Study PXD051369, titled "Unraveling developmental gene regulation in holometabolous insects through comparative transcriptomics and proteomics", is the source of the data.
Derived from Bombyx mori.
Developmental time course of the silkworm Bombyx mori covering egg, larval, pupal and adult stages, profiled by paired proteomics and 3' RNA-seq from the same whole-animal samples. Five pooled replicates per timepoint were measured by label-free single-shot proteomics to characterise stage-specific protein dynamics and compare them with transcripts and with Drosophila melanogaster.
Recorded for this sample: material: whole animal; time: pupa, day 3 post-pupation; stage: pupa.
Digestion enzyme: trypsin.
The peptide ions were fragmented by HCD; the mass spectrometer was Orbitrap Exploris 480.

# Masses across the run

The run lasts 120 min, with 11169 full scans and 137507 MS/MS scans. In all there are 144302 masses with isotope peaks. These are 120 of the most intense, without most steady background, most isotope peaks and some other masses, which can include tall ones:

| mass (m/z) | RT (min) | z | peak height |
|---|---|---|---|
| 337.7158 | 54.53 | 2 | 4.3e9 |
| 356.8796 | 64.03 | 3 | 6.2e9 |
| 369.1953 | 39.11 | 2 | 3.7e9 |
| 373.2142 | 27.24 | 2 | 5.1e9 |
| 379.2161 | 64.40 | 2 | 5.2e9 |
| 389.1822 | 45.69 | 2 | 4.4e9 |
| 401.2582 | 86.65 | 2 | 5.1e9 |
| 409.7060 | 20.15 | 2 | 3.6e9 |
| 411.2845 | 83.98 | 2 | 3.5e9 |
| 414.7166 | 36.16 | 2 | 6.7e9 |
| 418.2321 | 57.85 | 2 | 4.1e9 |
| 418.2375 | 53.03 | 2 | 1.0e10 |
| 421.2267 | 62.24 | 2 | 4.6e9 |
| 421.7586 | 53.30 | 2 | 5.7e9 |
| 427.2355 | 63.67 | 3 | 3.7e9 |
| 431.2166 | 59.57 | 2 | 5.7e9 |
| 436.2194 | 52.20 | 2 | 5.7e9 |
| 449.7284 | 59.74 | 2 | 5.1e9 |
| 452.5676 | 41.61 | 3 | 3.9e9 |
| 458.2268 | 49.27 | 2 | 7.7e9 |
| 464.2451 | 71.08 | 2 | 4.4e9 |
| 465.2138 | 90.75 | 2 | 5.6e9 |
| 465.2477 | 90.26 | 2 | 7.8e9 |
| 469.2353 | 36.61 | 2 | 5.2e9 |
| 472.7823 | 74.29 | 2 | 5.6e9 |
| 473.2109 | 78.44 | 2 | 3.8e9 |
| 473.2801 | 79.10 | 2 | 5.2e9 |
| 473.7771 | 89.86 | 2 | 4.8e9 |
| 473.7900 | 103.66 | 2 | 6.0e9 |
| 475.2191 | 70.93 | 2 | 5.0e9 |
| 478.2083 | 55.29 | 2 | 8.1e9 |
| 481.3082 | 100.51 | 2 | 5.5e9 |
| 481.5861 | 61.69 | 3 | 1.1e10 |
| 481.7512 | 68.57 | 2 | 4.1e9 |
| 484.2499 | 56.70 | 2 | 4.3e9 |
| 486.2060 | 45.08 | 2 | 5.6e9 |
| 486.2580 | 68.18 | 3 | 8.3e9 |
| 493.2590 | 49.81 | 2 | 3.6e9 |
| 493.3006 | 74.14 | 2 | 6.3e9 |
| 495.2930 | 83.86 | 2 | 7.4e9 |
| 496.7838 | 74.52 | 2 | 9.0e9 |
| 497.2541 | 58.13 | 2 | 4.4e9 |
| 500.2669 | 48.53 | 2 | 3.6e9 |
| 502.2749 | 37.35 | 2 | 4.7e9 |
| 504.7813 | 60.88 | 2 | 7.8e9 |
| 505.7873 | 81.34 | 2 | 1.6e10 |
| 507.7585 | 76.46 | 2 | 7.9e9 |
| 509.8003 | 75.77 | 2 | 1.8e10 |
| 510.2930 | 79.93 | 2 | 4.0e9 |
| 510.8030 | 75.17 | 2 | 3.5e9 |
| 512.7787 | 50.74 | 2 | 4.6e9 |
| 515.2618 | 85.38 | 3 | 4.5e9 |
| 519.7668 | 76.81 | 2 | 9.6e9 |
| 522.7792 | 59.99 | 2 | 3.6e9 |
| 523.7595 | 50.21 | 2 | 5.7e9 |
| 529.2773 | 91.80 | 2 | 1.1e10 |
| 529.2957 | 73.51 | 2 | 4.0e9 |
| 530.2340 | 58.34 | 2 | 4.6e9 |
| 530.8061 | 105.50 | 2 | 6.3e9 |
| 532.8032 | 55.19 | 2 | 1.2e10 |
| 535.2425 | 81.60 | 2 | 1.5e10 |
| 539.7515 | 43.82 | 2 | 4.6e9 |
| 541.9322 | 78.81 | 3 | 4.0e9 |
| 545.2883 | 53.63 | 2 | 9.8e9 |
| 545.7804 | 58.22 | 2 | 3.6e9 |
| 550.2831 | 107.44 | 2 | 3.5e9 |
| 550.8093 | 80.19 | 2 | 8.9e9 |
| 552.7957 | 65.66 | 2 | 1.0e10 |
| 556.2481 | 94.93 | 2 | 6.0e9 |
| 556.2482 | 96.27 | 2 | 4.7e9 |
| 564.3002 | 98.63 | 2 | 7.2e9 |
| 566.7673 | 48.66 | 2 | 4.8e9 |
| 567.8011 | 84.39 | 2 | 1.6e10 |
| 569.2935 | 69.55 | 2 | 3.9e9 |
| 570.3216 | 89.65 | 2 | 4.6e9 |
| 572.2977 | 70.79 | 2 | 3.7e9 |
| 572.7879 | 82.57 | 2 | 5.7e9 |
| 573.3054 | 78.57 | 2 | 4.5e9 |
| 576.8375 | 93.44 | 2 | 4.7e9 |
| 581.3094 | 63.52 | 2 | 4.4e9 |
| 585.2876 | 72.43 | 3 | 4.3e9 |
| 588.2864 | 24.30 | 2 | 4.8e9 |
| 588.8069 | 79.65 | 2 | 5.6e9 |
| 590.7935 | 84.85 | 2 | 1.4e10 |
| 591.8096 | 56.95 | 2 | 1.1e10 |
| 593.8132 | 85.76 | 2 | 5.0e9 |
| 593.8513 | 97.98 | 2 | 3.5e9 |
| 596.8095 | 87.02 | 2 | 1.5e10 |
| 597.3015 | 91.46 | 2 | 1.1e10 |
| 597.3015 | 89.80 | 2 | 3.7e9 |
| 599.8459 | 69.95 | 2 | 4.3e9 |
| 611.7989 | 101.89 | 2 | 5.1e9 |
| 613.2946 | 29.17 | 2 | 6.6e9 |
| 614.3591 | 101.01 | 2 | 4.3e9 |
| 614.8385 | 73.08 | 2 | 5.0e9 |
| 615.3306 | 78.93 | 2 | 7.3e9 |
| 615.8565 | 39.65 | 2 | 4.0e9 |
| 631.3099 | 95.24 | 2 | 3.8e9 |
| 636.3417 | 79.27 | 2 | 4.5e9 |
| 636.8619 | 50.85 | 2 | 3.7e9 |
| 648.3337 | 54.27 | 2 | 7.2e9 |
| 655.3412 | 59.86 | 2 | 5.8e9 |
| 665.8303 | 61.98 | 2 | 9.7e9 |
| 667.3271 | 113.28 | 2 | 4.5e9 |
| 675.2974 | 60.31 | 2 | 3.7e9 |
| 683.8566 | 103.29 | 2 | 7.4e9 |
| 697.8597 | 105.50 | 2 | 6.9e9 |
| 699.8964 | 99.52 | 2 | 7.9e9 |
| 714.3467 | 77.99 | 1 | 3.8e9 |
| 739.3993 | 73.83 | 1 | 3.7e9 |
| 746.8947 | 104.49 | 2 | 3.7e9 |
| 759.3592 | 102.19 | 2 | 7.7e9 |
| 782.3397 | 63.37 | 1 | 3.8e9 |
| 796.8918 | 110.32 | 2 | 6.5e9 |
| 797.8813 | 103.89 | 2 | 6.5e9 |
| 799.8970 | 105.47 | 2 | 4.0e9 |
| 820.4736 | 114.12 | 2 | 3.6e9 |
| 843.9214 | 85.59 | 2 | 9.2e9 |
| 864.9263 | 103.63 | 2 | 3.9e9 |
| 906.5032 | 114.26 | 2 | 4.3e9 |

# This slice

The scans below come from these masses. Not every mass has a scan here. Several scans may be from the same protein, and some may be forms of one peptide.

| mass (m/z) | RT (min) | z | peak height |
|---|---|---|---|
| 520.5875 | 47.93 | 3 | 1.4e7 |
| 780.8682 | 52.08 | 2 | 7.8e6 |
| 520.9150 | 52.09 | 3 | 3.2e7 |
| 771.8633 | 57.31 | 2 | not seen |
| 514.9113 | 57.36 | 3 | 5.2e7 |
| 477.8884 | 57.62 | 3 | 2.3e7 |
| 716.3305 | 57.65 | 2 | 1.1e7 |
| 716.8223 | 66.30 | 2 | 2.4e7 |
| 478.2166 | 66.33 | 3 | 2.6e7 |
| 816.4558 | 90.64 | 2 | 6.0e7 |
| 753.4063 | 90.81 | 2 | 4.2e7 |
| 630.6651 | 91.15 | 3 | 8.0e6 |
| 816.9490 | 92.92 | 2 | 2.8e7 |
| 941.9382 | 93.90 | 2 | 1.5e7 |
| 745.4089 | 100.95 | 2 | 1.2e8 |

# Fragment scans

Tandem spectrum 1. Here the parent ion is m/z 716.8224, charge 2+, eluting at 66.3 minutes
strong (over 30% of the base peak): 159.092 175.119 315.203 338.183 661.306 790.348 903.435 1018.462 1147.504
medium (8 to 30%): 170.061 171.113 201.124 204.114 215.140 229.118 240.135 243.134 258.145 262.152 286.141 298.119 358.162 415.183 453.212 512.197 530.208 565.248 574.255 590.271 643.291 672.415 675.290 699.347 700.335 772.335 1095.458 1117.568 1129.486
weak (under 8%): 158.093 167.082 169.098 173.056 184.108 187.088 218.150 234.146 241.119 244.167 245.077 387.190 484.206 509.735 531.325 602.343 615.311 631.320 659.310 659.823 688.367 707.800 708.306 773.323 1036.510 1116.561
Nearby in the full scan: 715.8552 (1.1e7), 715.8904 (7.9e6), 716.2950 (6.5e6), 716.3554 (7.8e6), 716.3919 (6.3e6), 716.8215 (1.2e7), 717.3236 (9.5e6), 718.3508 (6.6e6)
Interpreted peaks: 338.18 y2, 1018.46 y8, 790.35 y6, 661.31 y5, 1147.50 y9, 903.44 y7, 175.12 y1, 590.27 y4, 258.15 a3, 286.14 b3, 229.12 int DL, 453.21 y3, 530.21 b5, 201.12 int DL-CO, 415.18 b4, 358.16 int LED, 243.13 int LE, 1095.46 b10, 574.26 y9++, 772.34 b7, 643.29 b6, 1129.49 y9-H2O, 171.11 int GL, 565.25 y9-H2O++, 215.14 int LE-CO, 512.20 b5-H2O, 659.31 y11++, 245.08 int ED, 708.31 prec-NH3++, 387.19 a4, 509.74 y8++, 173.06 b2, 773.32 y6-NH3, 158.09 y1-NH3
Possible peptides:
  N[+0.9840]GLEDLEAHDYR (0.99)
Source protein: Bleomycin hydrolase (A0A8R2AIQ6)

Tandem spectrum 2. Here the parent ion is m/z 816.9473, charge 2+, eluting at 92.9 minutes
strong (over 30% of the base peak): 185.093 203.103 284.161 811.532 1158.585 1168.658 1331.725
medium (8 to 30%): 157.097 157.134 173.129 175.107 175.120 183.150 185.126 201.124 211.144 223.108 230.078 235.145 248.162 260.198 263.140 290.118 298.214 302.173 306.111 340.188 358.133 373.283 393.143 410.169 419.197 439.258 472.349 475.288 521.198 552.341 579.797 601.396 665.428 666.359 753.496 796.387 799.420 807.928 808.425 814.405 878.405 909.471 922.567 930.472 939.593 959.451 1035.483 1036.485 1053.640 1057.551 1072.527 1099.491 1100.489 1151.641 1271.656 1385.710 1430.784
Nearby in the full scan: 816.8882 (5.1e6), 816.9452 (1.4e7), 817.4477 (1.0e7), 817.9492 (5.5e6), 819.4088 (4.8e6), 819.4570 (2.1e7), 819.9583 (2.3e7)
Interpreted peaks: 284.16 b3-H2O, 811.53 y7, 185.09 b2-H2O, 1168.66 y10, 203.10 b2, 1331.73 y11, 552.34 int PIEVL, 439.26 int PIEV, 235.15 int VY-CO, 1053.64 y9, 373.28 y3, 260.20 y2, 472.35 y4, 263.14 int VY, 601.40 y5, 302.17 b3, 922.57 y8-NH3, 340.19 int PIE, 393.14 int YN[+0.9840]N, 939.59 y8, 175.11 a2, 521.20 int YN[+0.9840]NQ, 183.15 int PI-CO, 1430.78 y12, 201.12 int TV, 808.43 prec-NH3++, 173.13 int TV-CO, 665.43 int PIEVLI, 230.08 int N[+0.9840]N, 1151.64 y10-NH3, 211.14 int PI, 666.36 y11++
Possible peptides:
  TTVYN[+0.9840]NQPIEVLIK (0.95)
Source protein: Bleomycin hydrolase (A0A8R2AIQ6)

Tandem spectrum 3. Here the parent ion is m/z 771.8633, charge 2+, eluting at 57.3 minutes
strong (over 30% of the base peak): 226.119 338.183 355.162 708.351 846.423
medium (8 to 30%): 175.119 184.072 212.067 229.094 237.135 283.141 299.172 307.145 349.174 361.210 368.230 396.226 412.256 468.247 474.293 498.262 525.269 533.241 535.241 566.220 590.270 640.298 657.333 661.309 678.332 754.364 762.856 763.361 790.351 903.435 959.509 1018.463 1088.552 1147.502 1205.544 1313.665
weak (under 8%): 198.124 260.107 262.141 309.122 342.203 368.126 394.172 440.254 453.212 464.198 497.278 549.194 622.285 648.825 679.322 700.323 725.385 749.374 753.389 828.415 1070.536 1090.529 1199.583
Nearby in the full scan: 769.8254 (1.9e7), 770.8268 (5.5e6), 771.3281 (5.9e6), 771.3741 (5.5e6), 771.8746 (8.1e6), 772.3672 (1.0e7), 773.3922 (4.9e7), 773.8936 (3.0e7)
Interpreted peaks: 338.18 y2, 226.12 b2, 1018.46 y8, 368.23 a4, 1205.54 b11, 1147.50 y9, 661.31 y5, 903.44 y7, 790.35 y6, 175.12 y1, 640.30 b6, 763.36 prec-H2O++ 13C, 590.27 y4, 762.86 prec-H2O++, 283.14 b3, 396.23 b4, 525.27 b5, 453.21 y3, 1090.53 b10, 198.12 a2, 622.29 b6-H2O
Possible peptides:
  KN[-17.0265]GLEDLEAHDYR (0.45)
Source protein: Bleomycin hydrolase (A0A8R2AIQ6), if the peptide is right

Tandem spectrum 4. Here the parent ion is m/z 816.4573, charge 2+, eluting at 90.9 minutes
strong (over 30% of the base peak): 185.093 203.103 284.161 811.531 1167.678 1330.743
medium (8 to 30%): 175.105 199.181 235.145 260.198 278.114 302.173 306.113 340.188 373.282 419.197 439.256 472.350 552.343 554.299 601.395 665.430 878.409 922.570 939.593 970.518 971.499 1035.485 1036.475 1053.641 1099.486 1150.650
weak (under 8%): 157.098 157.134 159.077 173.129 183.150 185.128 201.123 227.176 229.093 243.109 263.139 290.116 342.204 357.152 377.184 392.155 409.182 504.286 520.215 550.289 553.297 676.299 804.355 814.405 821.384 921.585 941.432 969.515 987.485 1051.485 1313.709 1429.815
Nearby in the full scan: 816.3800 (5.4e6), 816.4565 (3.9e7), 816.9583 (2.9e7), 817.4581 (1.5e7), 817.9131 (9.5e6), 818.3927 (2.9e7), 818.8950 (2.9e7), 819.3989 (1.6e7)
Compared with scan 2, the neutral mass is about 0.98 Da lighter. Recurring here: that scan's b3, y2, y3, y4, y5, y7, y8 and y9. Moved by the same mass: scan 2's y10 to 1167.68, y11 to 1330.74, y12 to 1429.82.
Interpreted peaks: 811.53 y7, 284.16 b3-H2O, 185.09 b2-H2O, 203.10 b2, 1167.68 y10, 1330.74 y11, 552.34 int PIEVL, 373.28 y3, 1053.64 y9, 439.26 int PIEV, 340.19 int PIE, 472.35 y4, 260.20 y2, 601.40 y5, 278.11 int YN, 922.57 y8-NH3, 302.17 b3, 235.15 int VY-CO, 939.59 y8, 665.43 int PIEVLI, 1150.65 y10-NH3, 199.18 int LI-CO, 520.22 int YNNQ, 227.18 int LI, 1313.71 y11-NH3, 357.15 int NNQ, 201.12 int TV, 1429.82 y12, 263.14 int VY, 392.16 int YNN, 173.13 int TV-CO, 243.11 int NQ, 821.38 b7, 342.20 int IEV, 804.36 b7-NH3, 377.18 int VYN, 676.30 b6-NH3, 229.09 int NN, 921.59 y8-H2O
Possible peptides:
  TTVYNNQPIEVLIK (0.99)
Source protein: Bleomycin hydrolase (A0A8R2AIQ6)

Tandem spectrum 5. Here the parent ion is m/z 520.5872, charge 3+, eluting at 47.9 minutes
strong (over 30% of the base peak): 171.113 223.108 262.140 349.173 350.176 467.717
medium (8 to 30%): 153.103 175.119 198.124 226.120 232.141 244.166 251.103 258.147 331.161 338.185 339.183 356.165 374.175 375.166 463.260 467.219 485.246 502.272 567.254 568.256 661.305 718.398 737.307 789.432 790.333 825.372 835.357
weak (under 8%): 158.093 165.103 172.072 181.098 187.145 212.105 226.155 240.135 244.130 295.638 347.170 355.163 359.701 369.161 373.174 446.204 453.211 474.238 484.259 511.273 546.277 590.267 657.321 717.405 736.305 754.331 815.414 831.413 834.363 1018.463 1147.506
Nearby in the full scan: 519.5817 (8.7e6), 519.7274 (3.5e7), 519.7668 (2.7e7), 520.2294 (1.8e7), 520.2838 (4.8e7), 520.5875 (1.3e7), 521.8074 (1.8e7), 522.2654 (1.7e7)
Compared with scan 1, this peptide measures about 127.11 Da heavier. Recurring here: that scan's y1, y2, y3, y4, y5, y8 and y9. Moved by the same mass: scan 1's b5 to 657.32 (b6 here).
Interpreted peaks: 338.19 y2, 198.12 b4-H2O++, 175.12 y1, 331.16 y5++, 661.31 y5, 226.12 b2-NH3, 295.64 y4++, 590.27 y4, 453.21 y3, 1147.51 y9, 1018.46 y8, 657.32 b6, 158.09 y1-NH3
Possible peptides:
  KNGLEDLEAHDYR (0.90)
Source protein: Bleomycin hydrolase (A0A8R2AIQ6)

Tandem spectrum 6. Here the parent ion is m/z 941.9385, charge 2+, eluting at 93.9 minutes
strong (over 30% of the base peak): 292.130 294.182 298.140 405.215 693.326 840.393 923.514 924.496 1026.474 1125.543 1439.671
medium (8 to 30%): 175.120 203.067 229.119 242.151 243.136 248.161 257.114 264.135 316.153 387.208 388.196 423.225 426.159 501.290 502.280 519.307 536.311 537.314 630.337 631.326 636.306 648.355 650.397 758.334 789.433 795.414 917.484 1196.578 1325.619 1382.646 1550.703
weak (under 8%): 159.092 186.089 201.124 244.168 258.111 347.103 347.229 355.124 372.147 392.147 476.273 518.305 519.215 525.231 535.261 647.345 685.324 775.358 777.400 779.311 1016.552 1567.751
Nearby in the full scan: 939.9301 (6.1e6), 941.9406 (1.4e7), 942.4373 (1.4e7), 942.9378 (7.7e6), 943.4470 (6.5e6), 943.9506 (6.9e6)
Interpreted peaks: 1026.47 y8, 1439.67 y13, 840.39 y7, 693.33 y6, 298.14 b3-H2O, 1125.54 y9, 1196.58 y10, 242.15 int IQ, 248.16 y2, 1382.65 y12, 1550.70 y14-NH3, 203.07 b2, 316.15 b3, 758.33 b8, 229.12 int EV, 636.31 y5, 1325.62 y11, 159.09 W immonium, 476.27 y4, 775.36 y14-H2O++, 258.11 int GEA, 186.09 int QG, 347.10 int GC[+57.0215]E, 347.23 y3, 201.12 int SI
Possible peptides:
  DSIQGGEAVWFGC[+57.0215]EVTK (0.99)
Source protein: Bleomycin hydrolase (A0A8R2AIQ6)

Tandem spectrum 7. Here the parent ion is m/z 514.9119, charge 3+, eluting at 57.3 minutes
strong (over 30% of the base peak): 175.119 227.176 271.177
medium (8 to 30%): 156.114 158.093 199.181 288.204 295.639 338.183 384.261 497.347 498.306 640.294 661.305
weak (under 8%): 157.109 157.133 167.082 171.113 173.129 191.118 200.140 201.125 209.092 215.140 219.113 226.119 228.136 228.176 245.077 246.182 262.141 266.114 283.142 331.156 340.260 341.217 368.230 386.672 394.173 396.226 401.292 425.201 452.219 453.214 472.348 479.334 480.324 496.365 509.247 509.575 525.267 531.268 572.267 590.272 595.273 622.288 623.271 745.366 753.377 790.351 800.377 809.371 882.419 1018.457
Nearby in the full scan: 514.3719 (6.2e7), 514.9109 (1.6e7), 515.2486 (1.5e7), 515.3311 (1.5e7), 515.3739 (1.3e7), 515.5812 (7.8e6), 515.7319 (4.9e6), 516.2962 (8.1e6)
Compared with scan 5, the neutral mass is about 17.03 Da lighter. The peaks in common include scan 5's y1, y2, y3, y4, y4++, y5, y5++ and y8. Shifted by that mass: that scan's b6 to 640.29.
Interpreted peaks: 175.12 y1, 338.18 y2, 661.31 y5, 640.29 b6, 158.09 y1-NH3, 295.64 y4++, 790.35 y6, 590.27 y4, 453.21 y3, 209.09 b2-NH3, 368.23 a4, 331.16 y5++, 525.27 b5, 283.14 b3, 396.23 b4, 572.27 y4-H2O, 226.12 b2, 623.27 b6-NH3, 452.22 y7++, 157.11 y1-H2O, 753.38 b7, 386.67 y6-H2O++, 266.11 b3-NH3, 245.08 int ED, 1018.46 y8, 171.11 int GL, 882.42 b8, 622.29 b6-H2O
Possible peptides:
  KN[-17.0265]GLEDLEAHDYR (0.75)
Source protein: Bleomycin hydrolase (A0A8R2AIQ6), if the peptide is right

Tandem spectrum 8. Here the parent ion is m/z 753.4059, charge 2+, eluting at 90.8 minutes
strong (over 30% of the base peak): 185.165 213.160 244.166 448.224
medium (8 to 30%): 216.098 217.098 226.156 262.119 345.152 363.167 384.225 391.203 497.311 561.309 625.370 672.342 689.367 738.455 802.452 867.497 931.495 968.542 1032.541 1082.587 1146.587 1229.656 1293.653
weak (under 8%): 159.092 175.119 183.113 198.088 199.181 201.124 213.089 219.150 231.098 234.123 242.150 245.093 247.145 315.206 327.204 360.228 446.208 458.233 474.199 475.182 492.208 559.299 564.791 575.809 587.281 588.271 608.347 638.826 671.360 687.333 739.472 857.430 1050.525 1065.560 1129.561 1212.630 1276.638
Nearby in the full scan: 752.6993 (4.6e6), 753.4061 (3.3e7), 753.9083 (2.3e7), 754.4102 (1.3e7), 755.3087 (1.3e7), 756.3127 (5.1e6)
Interpreted peaks: 185.17 a2, 213.16 b2, 244.17 y2, 448.22 y4, 802.45 y7, 689.37 y6, 262.12 int FN, 1032.54 y9, 1229.66 y11-CH4SO, 561.31 y5, 1293.65 y11, 931.50 y8, 1146.59 y10, 968.54 y9-CH4SO, 1082.59 y10-CH4SO, 738.46 y7-CH4SO, 867.50 y8-CH4SO, 384.23 y4-CH4SO, 672.34 y6-NH3, 216.10 int NT, 625.37 y6-CH4SO, 497.31 y5-CH4SO, 391.20 y3, 226.16 y2-H2O, 363.17 int FNT, 219.15 int VF-CO, 1129.56 y10-NH3, 1276.64 y11-NH3, 234.12 int FN-CO, 360.23 b3, 446.21 int QIGM[+15.9949], 231.10 int TE, 242.15 int IQ, 213.09 int TE-H2O, 492.21 int FNTE, 564.79 y10-H2O++, 247.15 int VF, 198.09 int NT-H2O, 327.20 y3-CH4SO, 687.33 b6-NH3
Possible peptides:
  LVFNTEIQIGM[+15.9949]PK (0.99)
Source protein: Bleomycin hydrolase (A0A8R2AIQ6)

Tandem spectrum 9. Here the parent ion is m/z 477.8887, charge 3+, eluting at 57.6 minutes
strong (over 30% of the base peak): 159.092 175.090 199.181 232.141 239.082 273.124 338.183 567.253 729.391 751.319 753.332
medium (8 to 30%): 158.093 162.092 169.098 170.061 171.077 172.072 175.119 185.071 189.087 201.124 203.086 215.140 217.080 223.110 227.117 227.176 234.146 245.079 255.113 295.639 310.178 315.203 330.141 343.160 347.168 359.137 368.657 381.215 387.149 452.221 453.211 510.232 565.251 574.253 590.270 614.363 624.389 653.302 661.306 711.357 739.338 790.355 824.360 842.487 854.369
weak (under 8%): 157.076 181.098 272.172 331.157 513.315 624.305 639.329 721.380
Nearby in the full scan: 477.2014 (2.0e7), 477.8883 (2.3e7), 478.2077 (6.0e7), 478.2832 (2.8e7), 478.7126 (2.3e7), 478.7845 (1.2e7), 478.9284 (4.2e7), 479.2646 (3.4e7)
Compared with scan 1, this peptide measures about 0.99 Da lighter. Recurring here: that scan's y1, y2, y3, y4, y5, y6 and y9++. Shifted by that mass: that scan's b2 to 172.07.
Interpreted peaks: 338.18 y2, 175.12 y1, 661.31 y5, 565.25 y9-H2O++, 790.36 y6, 172.07 b2, 590.27 y4, 453.21 y3, 574.25 y9++, 452.22 y7++, 158.09 y1-NH3, 295.64 y4++, 331.16 y5++, 624.31 b6-H2O
Possible peptides:
  NGLEDLEAHDYR (0.99)
Source protein: Bleomycin hydrolase (A0A8R2AIQ6)

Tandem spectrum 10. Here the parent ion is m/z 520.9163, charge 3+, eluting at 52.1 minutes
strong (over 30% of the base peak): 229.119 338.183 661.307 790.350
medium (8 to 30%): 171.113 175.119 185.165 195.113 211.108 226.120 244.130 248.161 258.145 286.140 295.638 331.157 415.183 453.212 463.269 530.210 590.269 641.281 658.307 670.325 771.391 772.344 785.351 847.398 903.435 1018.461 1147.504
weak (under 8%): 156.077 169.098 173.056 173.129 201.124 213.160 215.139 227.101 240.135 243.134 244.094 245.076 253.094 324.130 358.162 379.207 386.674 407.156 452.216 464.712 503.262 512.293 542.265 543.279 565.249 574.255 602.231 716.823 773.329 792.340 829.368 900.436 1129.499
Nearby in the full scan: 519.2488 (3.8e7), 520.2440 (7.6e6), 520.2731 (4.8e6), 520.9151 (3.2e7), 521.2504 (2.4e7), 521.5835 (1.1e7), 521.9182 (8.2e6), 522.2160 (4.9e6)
Compared with scan 5, this peptide measures about 0.99 Da heavier. The peaks in common include scan 5's y2, y3, y4, y4++, y5, y5++, y8 and y9. Shifted by that mass: scan 5's b6 to 658.31.
Interpreted peaks: 338.18 y2, 229.12 int DL, 661.31 y5, 790.35 y6, 590.27 y4, 1018.46 y8, 295.64 y4++, 453.21 y3, 175.12 y1, 903.44 y7, 1147.50 y9, 658.31 b6, 331.16 y5++, 244.13 b2, 171.11 int GL, 226.12 b2-H2O, 415.18 int N[+0.9840]GLE, 641.28 b6-NH3, 772.34 y6-H2O, 286.14 int N[+0.9840]GL, 771.39 b7, 358.16 int LED, 243.13 int LE, 452.22 y7++, 574.26 y9++, 245.08 int ED, 253.09 int HD, 716.82 y12++, 201.12 int DL-CO, 386.67 y6-H2O++, 215.14 int LE-CO, 565.25 y9-H2O++, 543.28 b5, 227.10 b2-NH3, 324.13 int AHD, 173.06 int N[+0.9840]G, 900.44 b8, 1129.50 y9-H2O, 773.33 y6-NH3
Possible peptides:
  KN[+0.9840]GLEDLEAHDYR (0.98)
Source protein: Bleomycin hydrolase (A0A8R2AIQ6)

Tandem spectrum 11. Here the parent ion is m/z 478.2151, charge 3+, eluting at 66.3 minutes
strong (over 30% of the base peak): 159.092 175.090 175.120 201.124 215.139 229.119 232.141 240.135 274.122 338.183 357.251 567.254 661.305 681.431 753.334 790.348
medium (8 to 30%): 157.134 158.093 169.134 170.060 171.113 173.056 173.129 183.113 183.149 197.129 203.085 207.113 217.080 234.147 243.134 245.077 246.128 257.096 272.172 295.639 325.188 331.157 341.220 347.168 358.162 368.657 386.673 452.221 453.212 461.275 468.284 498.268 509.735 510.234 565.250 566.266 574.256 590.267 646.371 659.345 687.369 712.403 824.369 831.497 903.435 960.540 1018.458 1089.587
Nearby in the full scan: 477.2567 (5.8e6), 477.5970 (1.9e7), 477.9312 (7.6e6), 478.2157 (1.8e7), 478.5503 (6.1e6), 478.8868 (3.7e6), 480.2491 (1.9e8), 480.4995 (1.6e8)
The same neutral mass as scan 1, at another charge and at about the same time. Recurring here: that scan's y3, y4, y5, y6, y7, y8, y8++ and y9++.
Interpreted peaks: 338.18 y2, 661.31 y5, 175.12 y1, 790.35 y6, 590.27 y4, 358.16 int LED, 510.23 y8++ 13C, 565.25 y9-H2O++, 295.64 y4++, 453.21 y3, 509.74 y8++, 173.06 b2, 574.26 y9++, 331.16 y5++, 452.22 y7++, 386.67 y6-H2O++, 1018.46 y8, 903.44 y7, 158.09 y1-NH3
Possible peptides:
  N[+0.9840]GLEDLEAHDYR (0.95)
Source protein: Bleomycin hydrolase (A0A8R2AIQ6)

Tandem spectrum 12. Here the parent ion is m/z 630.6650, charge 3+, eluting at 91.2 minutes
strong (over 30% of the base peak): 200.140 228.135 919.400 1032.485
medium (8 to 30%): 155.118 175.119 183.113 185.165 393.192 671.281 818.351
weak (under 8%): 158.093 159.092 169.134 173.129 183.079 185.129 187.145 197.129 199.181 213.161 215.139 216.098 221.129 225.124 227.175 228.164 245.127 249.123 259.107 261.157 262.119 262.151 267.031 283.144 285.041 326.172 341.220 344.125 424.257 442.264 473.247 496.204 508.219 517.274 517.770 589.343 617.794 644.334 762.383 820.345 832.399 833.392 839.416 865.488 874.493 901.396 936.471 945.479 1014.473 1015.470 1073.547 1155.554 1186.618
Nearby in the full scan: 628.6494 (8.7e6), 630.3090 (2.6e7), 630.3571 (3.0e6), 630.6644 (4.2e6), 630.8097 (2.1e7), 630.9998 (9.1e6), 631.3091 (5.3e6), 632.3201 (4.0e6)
Compared with scan 8, the neutral mass is about 384.18 Da heavier. The peaks in common include that scan's b2. Moved by the same mass: that scan's y4 to 832.40 (y7 here), y5 to 945.48 (y8 here), y6 to 1073.55 (y9 here), y7 to 1186.62 (y10 here).
Interpreted peaks: 185.17 a2, 175.12 y1, 832.40 y7, 1073.55 y9, 945.48 y8, 213.16 b2, 644.33 y5, 158.09 y1-NH3, 839.42 y14++, 1186.62 y10, 473.25 y8++
Possible peptides:
  LVFNTEIQIGMPKEDR (0.90)
  TVGMLKNIITFYDMSR at M+1 (0.05)
More than one sequence is compatible with the scan.
Source protein: Bleomycin hydrolase (A0A8R2AIQ6)
Probably co-isolated: NIITFYDMSR [z=2] - 228.14 b2, 262.15 y2, 341.22 b3, 393.19 y3, 442.26 b4, 508.22 y4, 671.28 y5, 818.35 y6, 919.40 y7, 1032.49 y8

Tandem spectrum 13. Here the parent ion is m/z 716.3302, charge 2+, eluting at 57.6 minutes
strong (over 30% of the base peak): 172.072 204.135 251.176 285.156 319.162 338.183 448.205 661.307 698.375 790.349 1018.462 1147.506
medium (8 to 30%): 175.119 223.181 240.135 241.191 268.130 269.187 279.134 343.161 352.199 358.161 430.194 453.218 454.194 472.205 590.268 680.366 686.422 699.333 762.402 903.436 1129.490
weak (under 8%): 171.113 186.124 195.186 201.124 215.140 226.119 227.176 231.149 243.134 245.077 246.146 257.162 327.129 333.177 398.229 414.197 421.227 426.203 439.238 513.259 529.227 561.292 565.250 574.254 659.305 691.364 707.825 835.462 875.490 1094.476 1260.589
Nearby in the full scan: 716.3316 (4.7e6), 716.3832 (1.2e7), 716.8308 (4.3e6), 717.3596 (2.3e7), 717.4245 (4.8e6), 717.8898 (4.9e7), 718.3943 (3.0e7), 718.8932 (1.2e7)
Same neutral mass as scan 9, in a different charge state and at about the same time. The peaks in common include scan 9's b2, y1, y2, y4, y5, y6 and y9++.
Interpreted peaks: 338.18 y2, 172.07 b2, 1147.51 y9, 1018.46 y8, 790.35 y6, 661.31 y5, 285.16 b3, 903.44 y7, 175.12 y1, 590.27 y4, 1129.49 y9-H2O, 268.13 b3-NH3, 358.16 int LED, 243.13 int LE, 171.11 int GL, 1094.48 b10, 529.23 b5, 659.31 y11++, 257.16 a3, 245.08 int ED, 414.20 b4, 1260.59 y10, 565.25 y9-H2O++, 215.14 int LE-CO, 574.25 y9++
Possible peptides:
  NGLEDLEAHDYR (0.99)
Source protein: Bleomycin hydrolase (A0A8R2AIQ6)

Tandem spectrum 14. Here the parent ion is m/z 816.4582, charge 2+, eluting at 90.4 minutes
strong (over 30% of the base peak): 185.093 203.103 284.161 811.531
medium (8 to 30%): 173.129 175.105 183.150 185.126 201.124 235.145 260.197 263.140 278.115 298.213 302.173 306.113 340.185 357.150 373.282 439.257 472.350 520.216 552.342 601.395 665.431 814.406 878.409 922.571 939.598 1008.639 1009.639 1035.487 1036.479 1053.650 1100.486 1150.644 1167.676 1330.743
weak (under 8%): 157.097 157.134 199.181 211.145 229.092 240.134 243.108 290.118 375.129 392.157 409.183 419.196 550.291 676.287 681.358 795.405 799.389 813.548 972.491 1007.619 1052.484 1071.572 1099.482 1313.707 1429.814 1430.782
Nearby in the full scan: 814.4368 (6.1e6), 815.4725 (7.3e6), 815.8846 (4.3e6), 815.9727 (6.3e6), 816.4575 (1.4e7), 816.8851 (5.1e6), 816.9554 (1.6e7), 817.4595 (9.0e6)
Same precursor as scan 4. Shared peaks include scan 4's y3, y4, y5, y7, y8, y10, y11 and y12.
Interpreted peaks: 811.53 y7, 284.16 b3-H2O, 185.09 b2-H2O, 203.10 b2, 1167.68 y10, 439.26 int PIEV, 552.34 int PIEVL, 1330.74 y11, 373.28 y3, 340.19 int PIE, 175.11 a2, 472.35 y4, 260.20 y2, 922.57 y8-NH3, 278.12 int YN, 302.17 b3, 235.15 int VY-CO, 601.40 y5, 201.12 int TV, 183.15 int PI-CO, 939.60 y8, 173.13 int TV-CO, 520.22 int YNNQ, 1150.64 y10-NH3, 263.14 int VY, 392.16 int YNN, 211.15 int PI, 1313.71 y11-NH3, 243.11 int NQ, 229.09 int NN, 1429.81 y12
Possible peptides:
  TTVYNNQPIEVLIK (0.99)
Source protein: Bleomycin hydrolase (A0A8R2AIQ6)

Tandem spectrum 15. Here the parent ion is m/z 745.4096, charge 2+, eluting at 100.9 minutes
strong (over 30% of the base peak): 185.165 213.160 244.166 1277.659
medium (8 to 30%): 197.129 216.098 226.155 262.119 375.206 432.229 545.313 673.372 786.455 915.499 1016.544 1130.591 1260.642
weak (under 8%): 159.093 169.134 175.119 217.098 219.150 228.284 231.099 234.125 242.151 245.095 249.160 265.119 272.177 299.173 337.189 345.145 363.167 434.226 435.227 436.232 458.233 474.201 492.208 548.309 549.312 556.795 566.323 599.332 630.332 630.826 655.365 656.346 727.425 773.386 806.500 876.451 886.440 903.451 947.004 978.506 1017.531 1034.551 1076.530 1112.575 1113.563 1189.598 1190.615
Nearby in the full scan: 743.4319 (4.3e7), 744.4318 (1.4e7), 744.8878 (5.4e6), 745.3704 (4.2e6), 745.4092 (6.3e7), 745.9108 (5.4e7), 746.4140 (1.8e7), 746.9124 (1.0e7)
Against scan 8, the neutral mass is about 15.99 Da lighter. The peaks in common include that scan's b2 and y2. Moved by the same mass: that scan's y3 to 375.21, y4 to 432.23, y5 to 545.31, y6 to 673.37, y7 to 786.46.
Interpreted peaks: 185.17 a2, 244.17 y2, 213.16 b2, 1277.66 y11, 1016.54 y9, 432.23 y4, 786.46 y7, 1130.59 y10, 915.50 y8, 673.37 y6, 262.12 int FN, 545.31 y5, 226.16 y2-H2O, 375.21 y3, 1260.64 y11-NH3, 216.10 int NT, 363.17 int FNT, 1113.56 y10-NH3, 656.35 y6-NH3, 242.15 int IQ, 1112.58 y10-H2O, 492.21 int FNTE, 234.13 int FN-CO, 556.80 y10-H2O++, 337.19 y6++, 299.17 int QIG, 231.10 int TE, 630.33 y11-H2O++, 630.83 y11-NH3++
Possible peptides:
  LVFNTEIQIGMPK (0.99)
Source protein: Bleomycin hydrolase (A0A8R2AIQ6)

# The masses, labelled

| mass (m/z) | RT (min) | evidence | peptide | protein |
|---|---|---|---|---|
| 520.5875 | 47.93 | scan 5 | KNGLEDLEAHDYR | Bleomycin hydrolase (A0A8R2AIQ6) |
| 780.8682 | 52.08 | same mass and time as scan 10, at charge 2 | KN[+0.9840]GLEDLEAHDYR | Bleomycin hydrolase (A0A8R2AIQ6) |
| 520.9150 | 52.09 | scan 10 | KN[+0.9840]GLEDLEAHDYR | Bleomycin hydrolase (A0A8R2AIQ6) |
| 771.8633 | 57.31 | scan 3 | KN[-17.0265]GLEDLEAHDYR (only a guess) | Bleomycin hydrolase (A0A8R2AIQ6), if the peptide is right |
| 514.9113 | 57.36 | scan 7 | KN[-17.0265]GLEDLEAHDYR (uncertain) | Bleomycin hydrolase (A0A8R2AIQ6), if the peptide is right |
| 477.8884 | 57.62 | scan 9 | NGLEDLEAHDYR | Bleomycin hydrolase (A0A8R2AIQ6) |
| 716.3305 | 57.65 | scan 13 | NGLEDLEAHDYR | Bleomycin hydrolase (A0A8R2AIQ6) |
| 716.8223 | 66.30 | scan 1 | N[+0.9840]GLEDLEAHDYR | Bleomycin hydrolase (A0A8R2AIQ6) |
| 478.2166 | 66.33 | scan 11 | N[+0.9840]GLEDLEAHDYR | Bleomycin hydrolase (A0A8R2AIQ6) |
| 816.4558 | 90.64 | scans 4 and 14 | TTVYNNQPIEVLIK | Bleomycin hydrolase (A0A8R2AIQ6) |
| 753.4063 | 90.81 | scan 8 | LVFNTEIQIGM[+15.9949]PK | Bleomycin hydrolase (A0A8R2AIQ6) |
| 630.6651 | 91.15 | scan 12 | LVFNTEIQIGMPKEDR | Bleomycin hydrolase (A0A8R2AIQ6) |
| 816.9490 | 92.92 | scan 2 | TTVYN[+0.9840]NQPIEVLIK | Bleomycin hydrolase (A0A8R2AIQ6) |
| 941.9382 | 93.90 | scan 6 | DSIQGGEAVWFGC[+57.0215]EVTK | Bleomycin hydrolase (A0A8R2AIQ6) |
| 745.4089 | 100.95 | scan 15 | LVFNTEIQIGMPK | Bleomycin hydrolase (A0A8R2AIQ6) |

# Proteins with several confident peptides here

- Scans 1, 2, 4, 5, 6, 8, 9, 10, 11, 12, 13, 14 and 15: 6 peptides of Bleomycin hydrolase (A0A8R2AIQ6). These scans cover residues 298-311, 315-331 and 336-364 of its 461 residues. Scans 3 and 7 may belong here too.